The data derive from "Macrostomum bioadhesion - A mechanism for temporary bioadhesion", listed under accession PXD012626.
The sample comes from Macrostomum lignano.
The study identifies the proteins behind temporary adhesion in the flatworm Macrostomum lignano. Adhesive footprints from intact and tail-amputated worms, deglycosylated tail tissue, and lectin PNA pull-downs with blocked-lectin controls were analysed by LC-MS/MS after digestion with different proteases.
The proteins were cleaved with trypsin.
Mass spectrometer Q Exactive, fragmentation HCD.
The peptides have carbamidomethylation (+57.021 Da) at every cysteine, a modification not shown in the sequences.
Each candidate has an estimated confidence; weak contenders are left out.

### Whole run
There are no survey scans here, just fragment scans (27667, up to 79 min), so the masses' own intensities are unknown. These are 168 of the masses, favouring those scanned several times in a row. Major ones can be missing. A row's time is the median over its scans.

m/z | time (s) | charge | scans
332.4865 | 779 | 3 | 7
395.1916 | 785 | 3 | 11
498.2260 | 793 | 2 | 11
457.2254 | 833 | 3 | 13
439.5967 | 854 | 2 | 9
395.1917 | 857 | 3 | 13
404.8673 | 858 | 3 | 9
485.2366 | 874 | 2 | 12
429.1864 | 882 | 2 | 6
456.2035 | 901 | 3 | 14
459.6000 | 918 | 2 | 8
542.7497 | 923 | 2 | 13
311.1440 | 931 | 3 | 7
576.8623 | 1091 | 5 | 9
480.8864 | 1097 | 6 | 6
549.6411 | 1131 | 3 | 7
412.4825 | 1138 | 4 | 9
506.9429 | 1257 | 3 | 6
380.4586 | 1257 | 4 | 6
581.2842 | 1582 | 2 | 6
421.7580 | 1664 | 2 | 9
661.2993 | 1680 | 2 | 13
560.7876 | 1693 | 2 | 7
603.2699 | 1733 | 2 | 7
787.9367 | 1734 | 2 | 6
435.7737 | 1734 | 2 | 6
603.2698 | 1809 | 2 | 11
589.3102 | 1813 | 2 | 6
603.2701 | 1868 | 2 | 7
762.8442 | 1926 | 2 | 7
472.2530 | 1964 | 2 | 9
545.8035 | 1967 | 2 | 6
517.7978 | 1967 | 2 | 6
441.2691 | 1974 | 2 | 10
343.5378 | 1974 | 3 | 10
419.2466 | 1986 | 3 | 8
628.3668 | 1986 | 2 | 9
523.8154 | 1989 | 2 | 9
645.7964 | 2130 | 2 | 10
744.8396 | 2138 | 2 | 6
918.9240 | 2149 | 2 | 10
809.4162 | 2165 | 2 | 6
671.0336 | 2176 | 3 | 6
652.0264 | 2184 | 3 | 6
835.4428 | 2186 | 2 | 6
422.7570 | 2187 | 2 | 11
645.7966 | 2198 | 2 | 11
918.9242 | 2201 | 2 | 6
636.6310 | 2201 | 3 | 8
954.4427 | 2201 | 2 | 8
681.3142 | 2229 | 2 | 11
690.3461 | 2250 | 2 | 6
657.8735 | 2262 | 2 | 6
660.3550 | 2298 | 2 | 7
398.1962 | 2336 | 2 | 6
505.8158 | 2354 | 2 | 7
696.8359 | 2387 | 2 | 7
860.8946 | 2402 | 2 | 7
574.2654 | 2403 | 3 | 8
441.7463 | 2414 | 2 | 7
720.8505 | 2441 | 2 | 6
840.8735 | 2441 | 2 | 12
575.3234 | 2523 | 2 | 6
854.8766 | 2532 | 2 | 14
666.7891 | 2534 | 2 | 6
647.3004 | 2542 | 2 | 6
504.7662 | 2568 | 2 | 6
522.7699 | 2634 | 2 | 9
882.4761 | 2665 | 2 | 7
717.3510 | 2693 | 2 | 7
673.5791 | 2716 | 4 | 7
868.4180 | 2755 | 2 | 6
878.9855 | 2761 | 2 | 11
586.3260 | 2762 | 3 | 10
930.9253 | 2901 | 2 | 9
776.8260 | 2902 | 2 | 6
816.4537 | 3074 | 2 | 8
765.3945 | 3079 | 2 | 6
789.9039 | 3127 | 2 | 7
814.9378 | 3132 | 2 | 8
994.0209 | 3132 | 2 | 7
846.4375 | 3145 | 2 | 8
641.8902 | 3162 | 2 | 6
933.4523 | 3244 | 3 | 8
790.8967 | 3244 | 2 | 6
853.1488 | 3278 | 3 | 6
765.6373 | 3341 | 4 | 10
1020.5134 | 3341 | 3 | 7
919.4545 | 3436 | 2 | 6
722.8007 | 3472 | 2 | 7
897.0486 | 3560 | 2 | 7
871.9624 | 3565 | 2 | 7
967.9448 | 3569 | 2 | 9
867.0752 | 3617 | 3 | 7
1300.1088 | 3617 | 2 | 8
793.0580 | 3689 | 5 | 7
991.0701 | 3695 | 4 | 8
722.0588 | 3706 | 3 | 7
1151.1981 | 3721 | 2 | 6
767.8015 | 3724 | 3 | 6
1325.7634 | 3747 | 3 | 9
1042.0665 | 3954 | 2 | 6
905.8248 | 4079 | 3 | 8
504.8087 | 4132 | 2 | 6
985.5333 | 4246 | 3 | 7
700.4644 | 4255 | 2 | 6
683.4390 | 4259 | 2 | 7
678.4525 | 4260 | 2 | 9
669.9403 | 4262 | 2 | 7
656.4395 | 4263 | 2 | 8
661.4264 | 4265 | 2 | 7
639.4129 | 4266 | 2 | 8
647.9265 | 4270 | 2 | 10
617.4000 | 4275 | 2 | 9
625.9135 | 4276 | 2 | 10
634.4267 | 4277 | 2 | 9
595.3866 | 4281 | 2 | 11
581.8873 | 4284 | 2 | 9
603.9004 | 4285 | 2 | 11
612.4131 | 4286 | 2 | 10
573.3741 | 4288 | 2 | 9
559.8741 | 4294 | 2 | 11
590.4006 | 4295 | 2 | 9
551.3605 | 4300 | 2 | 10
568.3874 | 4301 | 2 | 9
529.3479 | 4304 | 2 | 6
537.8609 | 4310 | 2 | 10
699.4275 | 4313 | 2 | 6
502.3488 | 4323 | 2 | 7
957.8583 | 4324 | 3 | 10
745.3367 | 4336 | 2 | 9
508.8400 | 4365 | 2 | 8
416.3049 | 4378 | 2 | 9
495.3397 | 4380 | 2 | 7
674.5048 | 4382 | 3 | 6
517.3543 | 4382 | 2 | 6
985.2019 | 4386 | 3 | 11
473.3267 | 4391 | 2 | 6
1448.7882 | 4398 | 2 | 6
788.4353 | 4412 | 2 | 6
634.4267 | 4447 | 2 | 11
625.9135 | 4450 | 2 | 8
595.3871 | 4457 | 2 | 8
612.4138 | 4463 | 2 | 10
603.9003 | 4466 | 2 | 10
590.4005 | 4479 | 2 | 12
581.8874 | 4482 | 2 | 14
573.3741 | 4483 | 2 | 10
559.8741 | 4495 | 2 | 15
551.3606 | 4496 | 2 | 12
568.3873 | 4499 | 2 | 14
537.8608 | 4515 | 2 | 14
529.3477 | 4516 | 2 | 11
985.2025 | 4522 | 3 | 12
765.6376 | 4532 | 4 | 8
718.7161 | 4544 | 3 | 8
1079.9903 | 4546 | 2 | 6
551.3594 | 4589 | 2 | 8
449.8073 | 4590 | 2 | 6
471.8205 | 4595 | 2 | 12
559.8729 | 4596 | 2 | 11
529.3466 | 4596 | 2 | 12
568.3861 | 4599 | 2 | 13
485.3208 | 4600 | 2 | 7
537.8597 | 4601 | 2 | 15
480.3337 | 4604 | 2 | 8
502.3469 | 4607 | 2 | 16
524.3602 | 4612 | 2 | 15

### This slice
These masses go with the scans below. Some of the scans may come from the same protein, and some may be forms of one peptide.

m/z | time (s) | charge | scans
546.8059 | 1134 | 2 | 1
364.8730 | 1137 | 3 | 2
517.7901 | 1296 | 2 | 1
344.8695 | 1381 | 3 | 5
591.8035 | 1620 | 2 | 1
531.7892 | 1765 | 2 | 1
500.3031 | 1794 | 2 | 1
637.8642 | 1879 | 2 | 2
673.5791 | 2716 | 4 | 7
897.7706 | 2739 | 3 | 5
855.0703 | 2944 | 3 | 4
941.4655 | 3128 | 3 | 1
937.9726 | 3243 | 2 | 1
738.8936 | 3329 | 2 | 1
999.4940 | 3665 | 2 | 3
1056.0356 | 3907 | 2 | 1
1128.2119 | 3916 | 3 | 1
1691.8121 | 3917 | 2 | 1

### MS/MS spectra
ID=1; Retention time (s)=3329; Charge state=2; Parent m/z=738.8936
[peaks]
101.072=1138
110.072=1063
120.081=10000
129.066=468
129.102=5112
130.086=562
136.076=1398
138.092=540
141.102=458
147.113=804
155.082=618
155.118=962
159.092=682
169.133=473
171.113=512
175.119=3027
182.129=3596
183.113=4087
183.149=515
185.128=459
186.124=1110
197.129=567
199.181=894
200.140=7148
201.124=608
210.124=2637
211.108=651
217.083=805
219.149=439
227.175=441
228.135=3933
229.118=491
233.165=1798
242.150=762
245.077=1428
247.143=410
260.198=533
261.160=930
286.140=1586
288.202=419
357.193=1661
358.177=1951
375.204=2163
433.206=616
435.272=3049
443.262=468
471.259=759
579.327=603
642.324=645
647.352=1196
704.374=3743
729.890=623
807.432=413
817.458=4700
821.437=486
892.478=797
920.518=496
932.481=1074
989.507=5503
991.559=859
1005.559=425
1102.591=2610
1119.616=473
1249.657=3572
Candidate sequences:
1) QVFLGDLGPDFLR (0.99)
Fragment assignments:
- a_1, 101.072
- immonium F, 120.081
- int(GP), 155.082
- int(LG), 171.113
- y_1, 175.119
- a_2, 200.140
- int(DL-CO), 201.124
- b_2-H2O, 210.124
- b_2-NH3, 211.108
- int(VF-CO), 219.149
- b_2, 228.135
- int(DL), 229.118
- int(FL-CO), 233.165
- int(VF), 247.143
- int(FL), 261.160
- int(LGD), 286.140
- y_2, 288.202
- b_3-H2O, 357.193
- b_3-NH3, 358.177
- b_3, 375.204
- int(FLGD), 433.206
- y_3, 435.272
- b_4-NH3, 471.259
- b_6-H2O, 642.324
- y_5, 647.352
- y_6, 704.374
- precursor-H2O^2+, 729.890
- y_7, 817.458
- y_8, 932.481
- y_9, 989.507
- y_10, 1102.591
- y_11, 1249.657

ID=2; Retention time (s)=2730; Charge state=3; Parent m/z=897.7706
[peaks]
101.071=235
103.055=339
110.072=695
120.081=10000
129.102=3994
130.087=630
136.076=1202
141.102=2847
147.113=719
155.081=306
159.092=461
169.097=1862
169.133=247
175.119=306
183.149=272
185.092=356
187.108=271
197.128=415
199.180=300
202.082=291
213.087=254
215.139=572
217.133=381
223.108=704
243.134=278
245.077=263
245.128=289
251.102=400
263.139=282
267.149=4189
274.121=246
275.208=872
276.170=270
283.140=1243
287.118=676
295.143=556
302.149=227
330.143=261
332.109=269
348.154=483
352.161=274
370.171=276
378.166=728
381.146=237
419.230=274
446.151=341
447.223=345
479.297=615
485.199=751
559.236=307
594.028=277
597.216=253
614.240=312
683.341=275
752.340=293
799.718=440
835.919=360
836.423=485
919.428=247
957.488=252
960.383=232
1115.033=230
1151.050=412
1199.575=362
Candidate sequences:
1) FFPANSDEIIDYEGDRTLEGFKK (0.90)
Fragment assignments:
- immonium F, 120.081
- y_1-H2O, 129.102
- y_1-NH3, 130.087
- immonium Y, 136.076
- int(PA-CO), 141.102
- y_1, 147.113
- int(PA), 169.097
- int(TL-H2O), 197.128
- int(NS), 202.082
- int(TL), 215.139
- int(FP-CO), 217.133
- int(EI), 243.134
- int(DE), 245.077
- int(FP), 245.128
- a_2, 267.149
- y_2, 275.208
- int(FK), 276.170
- int(PAN), 283.140
- b_2, 295.143
- int(SDE), 332.109
- int(PANS), 370.171
- int(NSDE), 446.151
- int(LEGF), 447.223
- y_4, 479.297
- int(PANSD), 485.199
- int(PANSDE), 614.240
- y_21^3+, 799.718
- y_14^2+, 835.919
- y_14^2+ iso1, 836.423
- y_19^2+, 1115.033

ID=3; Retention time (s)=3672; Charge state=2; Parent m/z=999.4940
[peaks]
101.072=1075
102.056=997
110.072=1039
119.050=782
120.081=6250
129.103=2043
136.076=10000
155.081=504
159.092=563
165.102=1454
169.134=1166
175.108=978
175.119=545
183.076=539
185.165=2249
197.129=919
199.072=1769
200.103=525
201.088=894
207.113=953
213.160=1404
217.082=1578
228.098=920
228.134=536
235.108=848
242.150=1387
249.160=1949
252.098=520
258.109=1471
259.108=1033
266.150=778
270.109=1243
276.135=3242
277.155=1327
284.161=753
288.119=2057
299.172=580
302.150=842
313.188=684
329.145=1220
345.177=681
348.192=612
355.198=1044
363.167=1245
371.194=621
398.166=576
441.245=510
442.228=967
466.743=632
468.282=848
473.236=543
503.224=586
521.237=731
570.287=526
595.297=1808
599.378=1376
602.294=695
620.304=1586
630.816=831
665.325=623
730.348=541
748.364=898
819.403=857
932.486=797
Candidate sequences:
1) FQSSAVQALQEASEAYLVG (0.90)
Fragment assignments:
- immonium Q, 101.072
- immonium E, 102.056
- immonium F, 120.081
- immonium Y, 136.076
- y_2, 175.108
- b_2-NH3, 259.108
- int(EAS-H2O), 270.109
- b_2, 276.135
- int(EAS), 288.119
- int(AVQ), 299.172
- int(QAL), 313.188
- int(QEA), 329.145
- int(SSAV), 345.177
- int(AYL), 348.192
- b_3, 363.167
- int(LQE), 371.194
- int(QALQ), 441.245
- int(ALQE), 442.228
- b_5-H2O, 503.224
- b_5, 521.237
- b_6-H2O, 602.294
- b_6, 620.304
- b_7-H2O, 730.348
- b_7, 748.364
- b_8, 819.403
- b_9, 932.486

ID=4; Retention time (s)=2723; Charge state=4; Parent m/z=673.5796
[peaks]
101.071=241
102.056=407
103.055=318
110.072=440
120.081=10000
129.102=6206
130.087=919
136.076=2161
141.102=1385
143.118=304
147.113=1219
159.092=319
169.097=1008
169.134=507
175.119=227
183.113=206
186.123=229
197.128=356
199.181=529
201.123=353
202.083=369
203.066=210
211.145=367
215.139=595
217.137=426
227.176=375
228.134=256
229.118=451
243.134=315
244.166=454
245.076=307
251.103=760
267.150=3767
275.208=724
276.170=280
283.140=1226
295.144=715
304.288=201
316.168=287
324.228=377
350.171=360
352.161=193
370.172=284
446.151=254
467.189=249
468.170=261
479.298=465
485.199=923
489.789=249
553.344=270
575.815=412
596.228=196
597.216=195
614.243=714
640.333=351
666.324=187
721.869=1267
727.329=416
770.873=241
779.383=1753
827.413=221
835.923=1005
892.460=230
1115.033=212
Same neutral mass as scan 2, in a different charge state and at about the same time. Recurring here: that scan's b_2, y_1, y_2, y_4, y_14^2+ and y_19^2+.
Candidate sequences:
1) FFPANSDEIIDYEGDRTLEGFKK (0.99)
Fragment assignments:
- immonium E, 102.056
- immonium F, 120.081
- y_1-H2O, 129.102
- y_1-NH3, 130.087
- immonium Y, 136.076
- int(PA-CO), 141.102
- y_1, 147.113
- int(PA), 169.097
- int(TL-H2O), 197.128
- int(II-CO), 199.181
- int(ID-CO), 201.123
- int(NS), 202.083
- int(SD), 203.066
- int(TL), 215.139
- int(II), 227.176
- int(ID), 229.118
- int(EI), 243.134
- int(DE), 245.076
- a_2, 267.150
- y_2, 275.208
- int(FK), 276.170
- int(PAN), 283.140
- b_2, 295.144
- int(FPA), 316.168
- int(PANS), 370.172
- int(NSDE), 446.151
- y_4, 479.298
- int(PANSD), 485.199
- y_8^2+, 489.789
- y_10^2+, 575.815
- int(PANSDE), 614.243
- y_11^2+, 640.333
- y_12^2+, 721.869
- y_13-NH3^2+, 770.873
- y_13^2+, 779.383
- y_14-NH3^2+, 827.413
- y_14^2+, 835.923
- y_15^2+, 892.460
- y_19^2+, 1115.033

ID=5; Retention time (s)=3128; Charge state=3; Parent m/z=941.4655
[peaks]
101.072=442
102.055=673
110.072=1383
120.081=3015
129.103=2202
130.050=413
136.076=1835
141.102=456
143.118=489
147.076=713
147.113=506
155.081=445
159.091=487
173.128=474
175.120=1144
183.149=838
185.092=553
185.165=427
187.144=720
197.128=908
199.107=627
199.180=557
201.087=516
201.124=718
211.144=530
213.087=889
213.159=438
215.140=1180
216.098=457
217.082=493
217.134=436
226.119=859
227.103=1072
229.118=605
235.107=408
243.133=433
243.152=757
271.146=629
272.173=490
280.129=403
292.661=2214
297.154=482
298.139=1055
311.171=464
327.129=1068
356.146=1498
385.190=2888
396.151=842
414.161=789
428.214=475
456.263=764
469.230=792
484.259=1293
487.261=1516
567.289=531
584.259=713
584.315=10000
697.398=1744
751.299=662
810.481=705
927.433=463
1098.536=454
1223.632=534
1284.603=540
Candidate sequences:
1) LTPEEIDELNSELDPDNSLLPPSQR at M+1 (0.90)
Fragment assignments:
- immonium Q, 101.072
- immonium E, 102.055
- y_1, 175.120
- a_2, 187.144
- b_2-H2O, 197.128
- b_2, 215.140
- y_5^2+, 292.661
- int(PDN), 327.129
- int(PEE), 356.146
- int(PDNS), 414.161
- int(PEEI), 469.230
- y_4, 487.261
- y_5-NH3, 567.289
- int(PEEID), 584.259
- y_5, 584.315
- y_6, 697.398
- y_7, 810.481
- b_8, 927.433
- y_11, 1223.632

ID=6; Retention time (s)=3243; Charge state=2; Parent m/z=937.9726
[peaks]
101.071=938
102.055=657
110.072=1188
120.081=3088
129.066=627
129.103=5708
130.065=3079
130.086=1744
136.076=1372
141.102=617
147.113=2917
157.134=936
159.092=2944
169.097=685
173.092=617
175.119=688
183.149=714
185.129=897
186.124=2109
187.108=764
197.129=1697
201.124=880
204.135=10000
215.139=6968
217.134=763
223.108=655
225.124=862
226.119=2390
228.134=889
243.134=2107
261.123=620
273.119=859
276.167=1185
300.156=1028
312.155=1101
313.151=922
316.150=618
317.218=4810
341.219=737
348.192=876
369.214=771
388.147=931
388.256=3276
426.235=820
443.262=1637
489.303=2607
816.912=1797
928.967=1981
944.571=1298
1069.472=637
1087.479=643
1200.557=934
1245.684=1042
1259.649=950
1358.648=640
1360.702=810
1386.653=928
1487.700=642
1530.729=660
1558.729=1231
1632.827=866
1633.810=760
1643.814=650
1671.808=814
Candidate sequences:
1) EISGQDWDRLWTALGK (0.99)
Fragment assignments:
- immonium Q, 101.071
- a_1, 102.055
- y_1-H2O, 129.103
- y_1-NH3, 130.086
- y_1, 147.113
- int(AL-CO), 157.134
- immonium W, 159.092
- int(TA), 173.092
- int(AL), 185.129
- y_2-H2O, 186.124
- y_2-NH3, 187.108
- int(IS), 201.124
- y_2, 204.135
- a_2, 215.139
- b_2-H2O, 225.124
- b_2, 243.134
- int(SGQ), 273.119
- b_3-H2O, 312.155
- y_3, 317.218
- int(SGQD), 388.147
- y_4, 388.256
- y_5, 489.303
- y_14^2+, 816.912
- precursor-H2O^2+, 928.967
- y_8, 944.571
- b_9-H2O, 1069.472
- b_9, 1087.479
- b_10, 1200.557
- y_10, 1245.684
- a_11, 1358.648
- y_11, 1360.702
- b_11, 1386.653
- b_12, 1487.700
- a_13, 1530.729
- b_13, 1558.729
- y_14, 1632.827
- a_14, 1643.814
- b_14, 1671.808

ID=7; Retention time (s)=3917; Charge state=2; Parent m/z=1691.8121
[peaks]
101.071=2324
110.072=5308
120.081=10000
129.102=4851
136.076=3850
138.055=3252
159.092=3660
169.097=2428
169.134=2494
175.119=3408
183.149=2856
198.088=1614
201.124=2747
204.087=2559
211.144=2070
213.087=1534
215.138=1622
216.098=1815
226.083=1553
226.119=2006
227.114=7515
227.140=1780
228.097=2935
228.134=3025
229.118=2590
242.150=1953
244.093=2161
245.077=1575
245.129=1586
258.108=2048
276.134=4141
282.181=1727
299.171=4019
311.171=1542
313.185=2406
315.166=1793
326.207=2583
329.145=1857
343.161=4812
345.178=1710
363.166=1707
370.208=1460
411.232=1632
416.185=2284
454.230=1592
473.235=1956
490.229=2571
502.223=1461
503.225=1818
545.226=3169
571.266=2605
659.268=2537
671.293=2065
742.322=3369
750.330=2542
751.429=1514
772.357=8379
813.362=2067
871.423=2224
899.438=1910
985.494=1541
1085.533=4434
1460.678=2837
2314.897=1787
Candidate sequences:
1) FQSSAVQALQEASEAYLVGLFEDTNLCAIHA (0.60)
2) another sequence or form (0.40)
Fragment assignments:
- immonium Q, 101.071
- immonium H, 110.072
- immonium F, 120.081
- immonium Y, 136.076
- y_2, 227.114
- b_2, 276.134
- int(AVQ), 299.171
- int(QAL), 313.185
- int(QEA), 329.145
- int(SSAV), 345.178
- b_3, 363.166
- int(AVQA), 370.208
- y_4, 411.232
- b_5-H2O, 503.225
- y_5, 571.266
- y_8, 899.438
- y_13, 1460.678

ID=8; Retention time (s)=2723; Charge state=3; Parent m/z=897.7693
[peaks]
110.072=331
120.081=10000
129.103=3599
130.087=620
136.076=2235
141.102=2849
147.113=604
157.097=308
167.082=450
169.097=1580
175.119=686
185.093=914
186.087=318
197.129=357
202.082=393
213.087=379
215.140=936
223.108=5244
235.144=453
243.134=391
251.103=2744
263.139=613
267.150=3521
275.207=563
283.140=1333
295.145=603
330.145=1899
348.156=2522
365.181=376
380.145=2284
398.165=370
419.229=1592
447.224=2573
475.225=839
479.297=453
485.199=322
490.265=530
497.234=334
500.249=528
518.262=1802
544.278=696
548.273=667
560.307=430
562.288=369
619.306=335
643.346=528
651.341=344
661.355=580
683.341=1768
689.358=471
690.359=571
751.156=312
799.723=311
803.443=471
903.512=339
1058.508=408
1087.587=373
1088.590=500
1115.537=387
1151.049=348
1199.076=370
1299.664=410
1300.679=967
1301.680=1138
The same neutral mass as scan 4, in a different charge state and at about the same time. The peaks in common include that scan's b_2, y_1, y_2 and y_4.
Candidate sequences:
1) FFPANSDEIIDYEGDRTLEGFKK (0.60)
2) another sequence or form (0.40)
Fragment assignments:
- immonium F, 120.081
- y_1-H2O, 129.103
- y_1-NH3, 130.087
- immonium Y, 136.076
- y_1, 147.113
- a_2, 267.150
- y_2, 275.207
- int(PAN), 283.140
- b_2, 295.145
- int(LEGF), 447.224
- y_4, 479.297
- int(PANSD), 485.199
- y_21^3+, 799.723
- y_21^2+, 1199.076

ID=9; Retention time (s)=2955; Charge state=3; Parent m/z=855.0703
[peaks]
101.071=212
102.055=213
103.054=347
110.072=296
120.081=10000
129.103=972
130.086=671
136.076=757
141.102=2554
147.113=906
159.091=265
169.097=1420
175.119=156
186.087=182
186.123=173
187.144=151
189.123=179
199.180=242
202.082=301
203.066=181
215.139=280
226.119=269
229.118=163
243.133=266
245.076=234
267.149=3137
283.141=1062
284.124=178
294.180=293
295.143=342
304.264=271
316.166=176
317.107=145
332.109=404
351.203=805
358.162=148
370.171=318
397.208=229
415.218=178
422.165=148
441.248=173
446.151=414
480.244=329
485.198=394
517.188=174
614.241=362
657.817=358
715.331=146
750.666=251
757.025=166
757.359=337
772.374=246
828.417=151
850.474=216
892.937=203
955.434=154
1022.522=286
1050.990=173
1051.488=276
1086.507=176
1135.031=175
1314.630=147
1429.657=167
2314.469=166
Compared with scan 4, the neutral mass is about 128.10 Da lighter. Shared peaks include scan 4's b_2 and y_1. Moved by the same mass, divided by the ion's charge: that scan's y_4 to 351.203 (y_3 here), y_12^2+ to 657.817 (y_11^2+ here), y_13^2+ to 715.331 (y_12^2+ here), y_15^2+ to 828.417 (y_14^2+ here), y_19^2+ to 1050.990 (y_18^2+ here).
Candidate sequences:
1) FFPANSDEIIDYEGDRTLEGFK (0.99)
Fragment assignments:
- immonium E, 102.055
- immonium F, 120.081
- y_1-H2O, 129.103
- y_1-NH3, 130.086
- immonium Y, 136.076
- int(PA-CO), 141.102
- y_1, 147.113
- int(PA), 169.097
- int(AN), 186.087
- int(TL-CO), 187.144
- int(NS), 202.082
- int(SD), 203.066
- int(TL), 215.139
- int(ID), 229.118
- int(EI), 243.133
- int(DE), 245.076
- a_2, 267.149
- int(PAN), 283.141
- y_2, 294.180
- b_2, 295.143
- int(FPA), 316.166
- int(NSD), 317.107
- int(SDE), 332.109
- y_3, 351.203
- int(DEI), 358.162
- int(PANS), 370.171
- int(NSDE), 446.151
- y_4, 480.244
- int(PANSD), 485.198
- int(PANSDE), 614.241
- y_11^2+, 657.817
- y_12^2+, 715.331
- y_20^3+, 757.025
- y_20^3+ iso1, 757.359
- y_14^2+, 828.417
- y_7, 850.474
- y_15^2+, 892.937
- y_9, 1022.522
- y_18^2+, 1050.990
- y_18^2+ iso1, 1051.488
- y_19^2+, 1086.507
- y_20^2+, 1135.031
- y_11, 1314.630
- y_12, 1429.657

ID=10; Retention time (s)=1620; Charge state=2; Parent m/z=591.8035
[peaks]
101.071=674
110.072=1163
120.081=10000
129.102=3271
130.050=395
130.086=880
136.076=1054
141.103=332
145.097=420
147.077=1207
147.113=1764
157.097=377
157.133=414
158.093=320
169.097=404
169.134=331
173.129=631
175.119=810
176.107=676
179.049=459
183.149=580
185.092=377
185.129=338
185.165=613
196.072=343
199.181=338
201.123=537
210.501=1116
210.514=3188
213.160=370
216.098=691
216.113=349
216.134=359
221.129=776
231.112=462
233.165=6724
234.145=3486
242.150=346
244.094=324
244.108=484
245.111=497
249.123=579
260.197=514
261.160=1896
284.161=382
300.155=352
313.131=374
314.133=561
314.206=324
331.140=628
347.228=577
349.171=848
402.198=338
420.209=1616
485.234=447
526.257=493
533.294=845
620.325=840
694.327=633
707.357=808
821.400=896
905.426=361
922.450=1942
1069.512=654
Candidate sequences:
1) IFTNSSLADSK (0.99)
Fragment assignments:
- immonium F, 120.081
- y_1-H2O, 129.102
- y_1-NH3, 130.086
- y_1, 147.113
- int(LA-CO), 157.133
- int(SL-CO), 173.129
- int(LA), 185.129
- int(SL), 201.123
- int(TN), 216.098
- y_2-H2O, 216.134
- int(FT-CO), 221.129
- int(FT-H2O), 231.112
- a_2, 233.165
- y_2, 234.145
- int(FT), 249.123
- b_2, 261.160
- int(LAD), 300.155
- y_3, 349.171
- y_4-H2O, 402.198
- y_4, 420.209
- y_10-H2O^2+, 526.257
- y_5, 533.294
- y_6, 620.325
- y_7, 707.357
- y_8, 821.400
- y_9-NH3, 905.426
- y_9, 922.450
- y_10, 1069.512

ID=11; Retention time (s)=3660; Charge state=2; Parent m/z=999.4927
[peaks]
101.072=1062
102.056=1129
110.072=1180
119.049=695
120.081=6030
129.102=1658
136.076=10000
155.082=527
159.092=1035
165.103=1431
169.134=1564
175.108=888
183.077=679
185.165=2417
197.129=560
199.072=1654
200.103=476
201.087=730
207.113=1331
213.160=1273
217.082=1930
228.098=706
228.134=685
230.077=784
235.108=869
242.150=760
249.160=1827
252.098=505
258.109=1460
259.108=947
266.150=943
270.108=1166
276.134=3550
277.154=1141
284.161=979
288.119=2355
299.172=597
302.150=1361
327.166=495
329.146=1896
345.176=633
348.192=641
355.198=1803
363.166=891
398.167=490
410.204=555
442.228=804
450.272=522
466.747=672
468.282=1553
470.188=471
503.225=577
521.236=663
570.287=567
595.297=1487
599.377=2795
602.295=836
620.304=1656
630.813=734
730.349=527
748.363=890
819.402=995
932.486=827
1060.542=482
Same precursor as scan 3 and at about the same time. The peaks in common include that scan's b_2, b_3, b_5, b_6, b_7, b_8, b_9 and y_2.
Candidate sequences:
1) FQSSAVQALQEASEAYLVG (0.99)
Fragment assignments:
- immonium Q, 101.072
- immonium E, 102.056
- immonium F, 120.081
- immonium Y, 136.076
- y_2, 175.108
- b_2-NH3, 259.108
- int(EAS-H2O), 270.108
- b_2, 276.134
- int(EAS), 288.119
- int(AVQ), 299.172
- int(QEA), 329.146
- int(SSAV), 345.176
- int(AYL), 348.192
- b_3, 363.166
- int(ALQE), 442.228
- b_5-H2O, 503.225
- b_5, 521.236
- b_6-H2O, 602.295
- b_6, 620.304
- b_7-H2O, 730.349
- b_7, 748.363
- b_8, 819.402
- b_9, 932.486
- b_10, 1060.542

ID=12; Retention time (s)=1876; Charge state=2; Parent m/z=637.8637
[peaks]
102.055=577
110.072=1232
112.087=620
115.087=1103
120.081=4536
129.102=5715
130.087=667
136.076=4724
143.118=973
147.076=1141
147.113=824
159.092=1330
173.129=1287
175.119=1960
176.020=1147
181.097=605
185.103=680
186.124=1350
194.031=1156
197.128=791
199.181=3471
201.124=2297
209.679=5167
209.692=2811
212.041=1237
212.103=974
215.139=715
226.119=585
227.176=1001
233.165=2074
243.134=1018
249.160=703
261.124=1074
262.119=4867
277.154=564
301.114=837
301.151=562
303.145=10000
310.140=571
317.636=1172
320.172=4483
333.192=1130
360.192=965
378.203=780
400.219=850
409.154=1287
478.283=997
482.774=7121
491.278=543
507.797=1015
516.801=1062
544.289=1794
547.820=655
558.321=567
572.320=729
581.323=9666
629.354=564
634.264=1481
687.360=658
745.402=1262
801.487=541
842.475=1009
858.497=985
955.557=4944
Candidate sequences:
1) YRPGTVALREI (0.99)
Fragment assignments:
- immonium E, 102.055
- immonium R-NH3, 112.087
- immonium Y, 136.076
- y_2-H2O, 243.134
- b_2-NH3, 303.145
- b_2, 320.172
- y_3-NH3, 400.219
- y_9^2+, 478.283
- b_9^2+, 507.797
- y_10-NH3^2+, 547.820
- b_10^2+, 572.320
- precursor-NH3^2+, 629.354
- b_7, 745.402
- y_7, 801.487
- b_8, 858.497
- y_9, 955.557

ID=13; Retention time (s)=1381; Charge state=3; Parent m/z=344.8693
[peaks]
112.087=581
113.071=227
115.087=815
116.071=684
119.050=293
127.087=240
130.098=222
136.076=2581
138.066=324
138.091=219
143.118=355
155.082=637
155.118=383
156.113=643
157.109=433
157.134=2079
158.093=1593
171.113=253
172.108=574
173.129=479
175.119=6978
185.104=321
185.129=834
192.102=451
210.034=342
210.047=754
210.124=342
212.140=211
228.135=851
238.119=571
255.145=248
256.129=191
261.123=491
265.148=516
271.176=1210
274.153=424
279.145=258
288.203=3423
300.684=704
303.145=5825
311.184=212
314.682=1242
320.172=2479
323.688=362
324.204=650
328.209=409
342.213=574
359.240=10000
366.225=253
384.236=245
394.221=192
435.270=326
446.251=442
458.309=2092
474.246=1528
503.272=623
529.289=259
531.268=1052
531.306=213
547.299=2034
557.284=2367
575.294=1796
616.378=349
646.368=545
Candidate sequences:
1) YRPGTVALR (0.99)
Fragment assignments:
- immonium R-NH3, 112.087
- int(PG-CO), 127.087
- immonium Y, 136.076
- int(VA-CO), 143.118
- int(PG), 155.082
- y_1-H2O, 157.109
- int(AL-CO), 157.134
- y_1-NH3, 158.093
- int(VA), 171.113
- y_1, 175.119
- int(AL), 185.129
- int(PGT-H2O), 238.119
- int(PGT), 256.129
- y_2-NH3, 271.176
- b_5-H2O^2+, 279.145
- y_2, 288.203
- b_2-NH3, 303.145
- int(RPG), 311.184
- b_2, 320.172
- y_3-NH3, 342.213
- y_3, 359.240
- y_8^2+, 435.270
- a_4, 446.251
- y_4, 458.309
- b_4, 474.246
- a_5, 547.299
- b_5-H2O, 557.284
- b_5, 575.294
- y_6, 616.378

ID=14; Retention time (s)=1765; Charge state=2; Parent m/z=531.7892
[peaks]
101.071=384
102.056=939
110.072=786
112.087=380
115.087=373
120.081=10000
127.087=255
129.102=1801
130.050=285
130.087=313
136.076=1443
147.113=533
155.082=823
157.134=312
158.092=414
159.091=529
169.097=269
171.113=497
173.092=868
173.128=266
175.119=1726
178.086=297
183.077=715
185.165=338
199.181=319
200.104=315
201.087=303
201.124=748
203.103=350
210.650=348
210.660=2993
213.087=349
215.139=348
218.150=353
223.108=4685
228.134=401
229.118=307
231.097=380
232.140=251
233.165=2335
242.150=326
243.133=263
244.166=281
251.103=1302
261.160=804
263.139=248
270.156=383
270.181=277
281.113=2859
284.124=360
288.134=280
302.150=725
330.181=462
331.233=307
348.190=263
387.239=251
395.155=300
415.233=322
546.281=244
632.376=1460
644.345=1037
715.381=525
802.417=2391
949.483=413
Candidate sequences:
1) LFSAIGNQGR (0.99)
Fragment assignments:
- immonium Q, 101.071
- immonium R-NH3, 112.087
- immonium F, 120.081
- y_1-NH3, 158.092
- y_1, 175.119
- y_2, 232.140
- a_2, 233.165
- int(AIG), 242.150
- b_2, 261.160
- b_3-H2O, 330.181
- b_3, 348.190
- y_6, 644.345
- y_7, 715.381
- y_8, 802.417
- y_9, 949.483

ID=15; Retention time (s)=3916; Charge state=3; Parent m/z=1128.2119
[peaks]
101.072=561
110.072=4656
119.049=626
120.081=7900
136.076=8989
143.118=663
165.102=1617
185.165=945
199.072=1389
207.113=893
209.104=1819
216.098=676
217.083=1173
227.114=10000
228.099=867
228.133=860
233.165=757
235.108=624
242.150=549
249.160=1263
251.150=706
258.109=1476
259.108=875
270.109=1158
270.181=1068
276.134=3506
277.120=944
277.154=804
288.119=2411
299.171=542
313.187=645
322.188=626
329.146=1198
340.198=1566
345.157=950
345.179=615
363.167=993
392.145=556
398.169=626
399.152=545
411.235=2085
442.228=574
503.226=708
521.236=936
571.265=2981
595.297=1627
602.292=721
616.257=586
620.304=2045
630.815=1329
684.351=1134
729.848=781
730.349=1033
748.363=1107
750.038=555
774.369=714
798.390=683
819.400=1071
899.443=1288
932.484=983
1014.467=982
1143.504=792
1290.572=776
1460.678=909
Relative to scan 3, the neutral mass is about 1384.64 Da heavier. Recurring here: that scan's b_2, b_3, b_5, b_6, b_7, b_8 and b_9.
Candidate sequences:
1) FQSSAVQALQEASEAYLVGLFEDTNLCAIHA (0.99)
Fragment assignments:
- immonium Q, 101.072
- immonium H, 110.072
- immonium F, 120.081
- immonium Y, 136.076
- int(SE-H2O), 199.072
- int(AY-CO), 207.113
- y_2-H2O, 209.104
- int(QS), 216.098
- int(SE), 217.083
- y_2, 227.114
- int(VQ), 228.133
- int(AY), 235.108
- int(LQ), 242.150
- int(YL-CO), 249.160
- int(IH), 251.150
- int(QE), 258.109
- b_2-NH3, 259.108
- int(EAS-H2O), 270.109
- int(LVG), 270.181
- b_2, 276.134
- int(FE), 277.120
- int(YL), 277.154
- int(EAS), 288.119
- int(AVQ), 299.171
- int(QAL), 313.187
- y_3-H2O, 322.188
- int(QEA), 329.146
- y_3, 340.198
- b_3-H2O, 345.157
- int(SSAV), 345.179
- b_3, 363.167
- int(FED), 392.145
- y_4, 411.235
- int(ALQE), 442.228
- b_5-H2O, 503.226
- b_5, 521.236
- y_5, 571.265
- b_6-H2O, 602.292
- b_6, 620.304
- y_6, 684.351
- b_7-H2O, 730.349
- b_7, 748.363
- y_7, 798.390
- b_8, 819.400
- y_8, 899.443
- b_9, 932.484
- y_9, 1014.467
- y_10, 1143.504
- y_11, 1290.572
- y_13, 1460.678

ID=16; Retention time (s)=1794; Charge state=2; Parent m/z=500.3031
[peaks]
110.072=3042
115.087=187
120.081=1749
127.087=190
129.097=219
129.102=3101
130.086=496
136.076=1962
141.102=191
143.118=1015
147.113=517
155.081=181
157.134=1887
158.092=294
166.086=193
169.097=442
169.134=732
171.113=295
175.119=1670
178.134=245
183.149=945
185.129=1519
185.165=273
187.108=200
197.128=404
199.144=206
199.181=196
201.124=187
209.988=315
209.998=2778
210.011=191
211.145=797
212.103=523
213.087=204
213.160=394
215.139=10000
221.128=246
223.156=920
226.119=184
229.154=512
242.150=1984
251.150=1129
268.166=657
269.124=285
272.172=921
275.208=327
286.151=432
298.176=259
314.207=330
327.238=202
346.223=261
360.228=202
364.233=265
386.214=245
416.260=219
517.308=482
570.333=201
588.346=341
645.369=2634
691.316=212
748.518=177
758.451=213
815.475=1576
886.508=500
Candidate sequences:
1) LAGLGATIQR (0.99)
Fragment assignments:
- a_2, 157.134
- y_1-NH3, 158.092
- y_1, 175.119
- b_2, 185.129
- b_3, 242.150
- y_2-NH3, 286.151
- y_3, 416.260
- y_4, 517.308
- y_5-H2O, 570.333
- y_5, 588.346
- y_6, 645.369
- y_7, 758.451
- y_8, 815.475
- y_9, 886.508

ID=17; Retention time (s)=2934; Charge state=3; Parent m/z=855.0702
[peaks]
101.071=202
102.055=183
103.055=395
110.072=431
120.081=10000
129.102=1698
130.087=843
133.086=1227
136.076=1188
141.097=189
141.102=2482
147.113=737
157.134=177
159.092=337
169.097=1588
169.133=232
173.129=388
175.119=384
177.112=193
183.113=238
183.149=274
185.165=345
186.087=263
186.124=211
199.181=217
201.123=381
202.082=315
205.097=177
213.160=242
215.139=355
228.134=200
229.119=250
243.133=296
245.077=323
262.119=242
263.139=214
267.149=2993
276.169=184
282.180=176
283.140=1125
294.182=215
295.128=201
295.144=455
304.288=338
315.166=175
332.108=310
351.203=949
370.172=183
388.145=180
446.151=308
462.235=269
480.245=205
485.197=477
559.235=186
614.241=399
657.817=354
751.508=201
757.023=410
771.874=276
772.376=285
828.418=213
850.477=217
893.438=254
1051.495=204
The same precursor as scan 9 and at about the same time. Recurring here: scan 9's y_1, y_2, y_3, y_4, y_7, y_11^2+, y_14^2+ and y_20^3+.
Candidate sequences:
1) FFPANSDEIIDYEGDRTLEGFK (0.90)
Fragment assignments:
- immonium E, 102.055
- immonium F, 120.081
- y_1-H2O, 129.102
- y_1-NH3, 130.087
- immonium Y, 136.076
- int(PA-CO), 141.102
- y_1, 147.113
- int(PA), 169.097
- int(AN), 186.087
- int(ID-CO), 201.123
- int(NS), 202.082
- int(GF), 205.097
- int(TL), 215.139
- int(ID), 229.119
- int(EI), 243.133
- int(DE), 245.077
- a_2, 267.149
- y_2-H2O, 276.169
- int(PAN), 283.140
- y_2, 294.182
- b_2, 295.144
- int(SDE), 332.108
- y_3, 351.203
- int(PANS), 370.172
- int(ANSD), 388.145
- int(NSDE), 446.151
- y_4-H2O, 462.235
- y_4, 480.245
- int(PANSD), 485.197
- int(PANSDE), 614.241
- y_11^2+, 657.817
- y_20^3+, 757.023
- y_13^2+, 771.874
- y_13^2+ iso1, 772.376
- y_14^2+, 828.418
- y_7, 850.477

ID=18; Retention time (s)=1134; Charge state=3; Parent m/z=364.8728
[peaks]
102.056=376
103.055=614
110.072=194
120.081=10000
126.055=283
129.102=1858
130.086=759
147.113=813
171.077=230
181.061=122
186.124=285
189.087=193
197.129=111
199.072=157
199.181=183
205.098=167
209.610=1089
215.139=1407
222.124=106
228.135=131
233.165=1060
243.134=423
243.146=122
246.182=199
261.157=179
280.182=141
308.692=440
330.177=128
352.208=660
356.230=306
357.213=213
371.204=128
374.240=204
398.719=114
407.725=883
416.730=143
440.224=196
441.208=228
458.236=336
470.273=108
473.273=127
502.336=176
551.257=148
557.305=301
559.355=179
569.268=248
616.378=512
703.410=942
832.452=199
Candidate sequences:
1) FLESGGKQVK (0.99)
Fragment assignments:
- immonium E, 102.056
- immonium F, 120.081
- y_1-H2O, 129.102
- y_1-NH3, 130.086
- y_1, 147.113
- int(GK), 186.124
- int(LE-CO), 215.139
- int(QV), 228.135
- a_2, 233.165
- int(LE), 243.134
- b_2-H2O, 243.146
- y_2, 246.182
- b_2, 261.157
- y_5^2+, 280.182
- y_6^2+, 308.692
- int(SGGK), 330.177
- y_7^2+, 352.208
- y_3-H2O, 356.230
- y_3-NH3, 357.213
- int(GGKQ), 371.204
- y_3, 374.240
- y_8-H2O^2+, 407.725
- y_8^2+, 416.730
- y_9^2+, 473.273
- y_4, 502.336
- y_5, 559.355
- y_6, 616.378
- y_7, 703.410
- y_8, 832.452

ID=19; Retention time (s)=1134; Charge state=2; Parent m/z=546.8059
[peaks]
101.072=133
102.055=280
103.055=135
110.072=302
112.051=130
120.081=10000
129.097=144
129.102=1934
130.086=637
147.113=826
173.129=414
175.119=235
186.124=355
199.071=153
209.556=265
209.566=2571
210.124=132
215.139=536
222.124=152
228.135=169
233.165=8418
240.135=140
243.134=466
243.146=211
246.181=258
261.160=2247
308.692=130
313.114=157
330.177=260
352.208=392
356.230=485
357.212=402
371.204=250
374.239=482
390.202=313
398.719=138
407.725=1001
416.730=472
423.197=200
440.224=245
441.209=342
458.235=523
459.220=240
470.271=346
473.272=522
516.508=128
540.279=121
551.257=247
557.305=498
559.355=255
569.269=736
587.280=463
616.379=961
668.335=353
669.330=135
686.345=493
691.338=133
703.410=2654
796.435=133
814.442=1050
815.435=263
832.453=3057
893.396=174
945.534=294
Same neutral mass as scan 18, at another charge and at about the same time. Shared peaks include scan 18's y_5, y_6, y_6^2+, y_7, y_7^2+, y_8, y_8^2+ and y_9^2+.
Candidate sequences:
1) FLESGGKQVK (0.99)
Fragment assignments:
- immonium Q, 101.072
- immonium E, 102.055
- immonium F, 120.081
- y_1-H2O, 129.102
- y_1-NH3, 130.086
- y_1, 147.113
- int(GK), 186.124
- int(LE-CO), 215.139
- int(QV), 228.135
- a_2, 233.165
- int(LE), 243.134
- b_2-H2O, 243.146
- y_2, 246.181
- b_2, 261.160
- y_6^2+, 308.692
- int(SGGK), 330.177
- y_7^2+, 352.208
- y_3-H2O, 356.230
- y_3-NH3, 357.212
- int(GGKQ), 371.204
- y_3, 374.239
- b_3, 390.202
- y_8-H2O^2+, 407.725
- y_8^2+, 416.730
- b_4-H2O, 459.220
- y_9^2+, 473.272
- y_5, 559.355
- y_6, 616.379
- y_7, 703.410
- y_8-H2O, 814.442
- y_8, 832.453
- y_9, 945.534

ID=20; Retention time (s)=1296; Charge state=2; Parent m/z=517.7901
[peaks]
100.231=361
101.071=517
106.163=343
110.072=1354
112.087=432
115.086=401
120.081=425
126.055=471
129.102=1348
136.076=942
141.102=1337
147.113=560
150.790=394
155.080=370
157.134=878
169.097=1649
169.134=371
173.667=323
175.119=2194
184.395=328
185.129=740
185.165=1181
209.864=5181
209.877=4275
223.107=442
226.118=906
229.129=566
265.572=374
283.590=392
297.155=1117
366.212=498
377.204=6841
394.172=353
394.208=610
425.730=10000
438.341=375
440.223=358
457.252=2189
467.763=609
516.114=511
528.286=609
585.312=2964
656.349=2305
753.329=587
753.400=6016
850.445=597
Candidate sequences:
1) IAPPAGAPGQR (0.99)
Fragment assignments:
- immonium Q, 101.071
- immonium R-NH3, 112.087
- int(AP-CO), 141.102
- int(PG), 155.080
- a_2, 157.134
- int(AP), 169.097
- y_1, 175.119
- b_2, 185.129
- int(PAG), 226.118
- int(PAGA), 297.155
- y_8^2+, 377.204
- int(PPAGA), 394.208
- y_9^2+, 425.730
- y_4-NH3, 440.223
- y_4, 457.252
- y_5, 528.286
- y_6, 585.312
- y_7, 656.349
- y_8, 753.400

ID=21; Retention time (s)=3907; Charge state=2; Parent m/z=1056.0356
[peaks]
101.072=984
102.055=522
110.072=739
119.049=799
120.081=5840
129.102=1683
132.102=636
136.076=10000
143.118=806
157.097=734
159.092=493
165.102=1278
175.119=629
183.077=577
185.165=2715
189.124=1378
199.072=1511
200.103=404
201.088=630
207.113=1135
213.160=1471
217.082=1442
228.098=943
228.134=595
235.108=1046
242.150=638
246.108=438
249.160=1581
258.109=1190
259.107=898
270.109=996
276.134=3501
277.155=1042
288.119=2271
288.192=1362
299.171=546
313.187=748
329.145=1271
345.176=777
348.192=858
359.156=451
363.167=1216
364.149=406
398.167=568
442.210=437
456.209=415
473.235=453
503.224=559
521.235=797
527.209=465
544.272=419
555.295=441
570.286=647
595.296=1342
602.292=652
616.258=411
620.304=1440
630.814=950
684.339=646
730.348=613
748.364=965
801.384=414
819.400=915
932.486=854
Compared with scan 3, the neutral mass is about 113.08 Da heavier. The peaks in common include that scan's b_2, b_3, b_5, b_6, b_7, b_8 and b_9. Shifted by that mass: scan 3's y_2 to 288.192 (y_3 here).
Candidate sequences:
1) FQSSAVQALQEASEAYLVGL (0.99)
Fragment assignments:
- immonium Q, 101.072
- immonium E, 102.055
- immonium F, 120.081
- int(VG-CO), 129.102
- y_1, 132.102
- immonium Y, 136.076
- int(VG), 157.097
- int(EA-H2O), 183.077
- int(LV-CO), 185.165
- y_2, 189.124
- int(SE-H2O), 199.072
- int(QA), 200.103
- int(EA), 201.088
- int(AY-CO), 207.113
- int(LV), 213.160
- int(SE), 217.082
- int(SSA-H2O), 228.098
- int(VQ), 228.134
- int(AY), 235.108
- int(LQ), 242.150
- int(SSA), 246.108
- int(YL-CO), 249.160
- int(QE), 258.109
- b_2-NH3, 259.107
- int(EAS-H2O), 270.109
- b_2, 276.134
- int(YL), 277.155
- int(EAS), 288.119
- y_3, 288.192
- int(AVQ), 299.171
- int(QAL), 313.187
- int(QEA), 329.145
- int(SSAV), 345.176
- int(AYL), 348.192
- int(ASEA), 359.156
- b_3, 363.167
- int(EAY), 364.149
- b_5-H2O, 503.224
- b_5, 521.235
- b_6-H2O, 602.292
- b_6, 620.304
- b_7-H2O, 730.348
- b_7, 748.364
- b_8-H2O, 801.384
- b_8, 819.400
- b_9, 932.486

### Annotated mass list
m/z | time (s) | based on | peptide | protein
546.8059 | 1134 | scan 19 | FLESGGKQVK | Protein disulfide-isomerase (A0A1I8HRX2)
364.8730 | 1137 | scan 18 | FLESGGKQVK | Protein disulfide-isomerase (A0A1I8HRX2)
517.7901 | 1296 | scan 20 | IAPPAGAPGQR | Protein kinase domain-containing protein (A0A1I8I7Q1)
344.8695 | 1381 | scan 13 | YRPGTVALR | Histone H3 (A0A267ER72)
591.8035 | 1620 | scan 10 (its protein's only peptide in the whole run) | IFTNSSLADSK | UBA domain-containing protein (A0A267FU29) (rests on one peptide)
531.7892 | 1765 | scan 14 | LFSAIGNQGR | Tropomodulin (A0A267ETV0)
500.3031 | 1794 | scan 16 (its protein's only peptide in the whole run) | LAGLGATIQR | Amidase domain-containing protein (A0A267E8T8) (rests on one peptide)
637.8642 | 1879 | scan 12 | YRPGTVALREI | Histone H3 (A0A267ER72)
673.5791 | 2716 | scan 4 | FFPANSDEIIDYEGDRTLEGFKK | Protein disulfide-isomerase (A0A1I8HRX2)
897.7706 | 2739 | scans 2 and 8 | FFPANSDEIIDYEGDRTLEGFKK | Protein disulfide-isomerase (A0A1I8HRX2)
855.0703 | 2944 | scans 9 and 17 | FFPANSDEIIDYEGDRTLEGFK | Protein disulfide-isomerase (A0A1I8HRX2)
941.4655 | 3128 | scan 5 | LTPEEIDELNSELDPDNSLLPPSQR at M+1 | Tropomodulin (A0A267ETV0)
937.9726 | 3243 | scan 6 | EISGQDWDRLWTALGK | Tropomodulin (A0A267ETV0)
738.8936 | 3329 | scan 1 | QVFLGDLGPDFLR | Protein kinase domain-containing protein (A0A1I8I7Q1)
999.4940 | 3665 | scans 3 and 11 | FQSSAVQALQEASEAYLVG | Histone H3 (A0A267ER72)
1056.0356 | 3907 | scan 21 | FQSSAVQALQEASEAYLVGL | Histone H3 (A0A267ER72)
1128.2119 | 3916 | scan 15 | FQSSAVQALQEASEAYLVGLFEDTNLCAIHA | Histone H3 (A0A267ER72)
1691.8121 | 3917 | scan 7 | FQSSAVQALQEASEAYLVGLFEDTNLCAIHA (uncertain) | Histone H3 (A0A267ER72), if the peptide is right

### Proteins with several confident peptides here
- Scans 1 and 20: 2 peptides of Protein kinase domain-containing protein (A0A1I8I7Q1). These scans cover residues 1295-1318 of its 1722 residues.
- Scans 2, 4, 9, 17, 18 and 19: 3 peptides of Protein disulfide-isomerase (A0A1I8HRX2). These scans cover residues 446-478 of its 493 residues. Scan 8 may belong here too.
- Scans 3, 11, 12, 13, 15 and 21: 5 peptides of Histone H3 (BOX15_Mlig007297g1, A0A267ER72). These scans cover residues 56-66 and 99-129 of its 150 residues. Scan 7 may belong here too.
- Scans 5, 6 and 14: 3 peptides of Tropomodulin (BOX15_Mlig002724g1, A0A267ETV0). These scans cover residues 30-54, 216-231 and 281-290 of its 356 residues.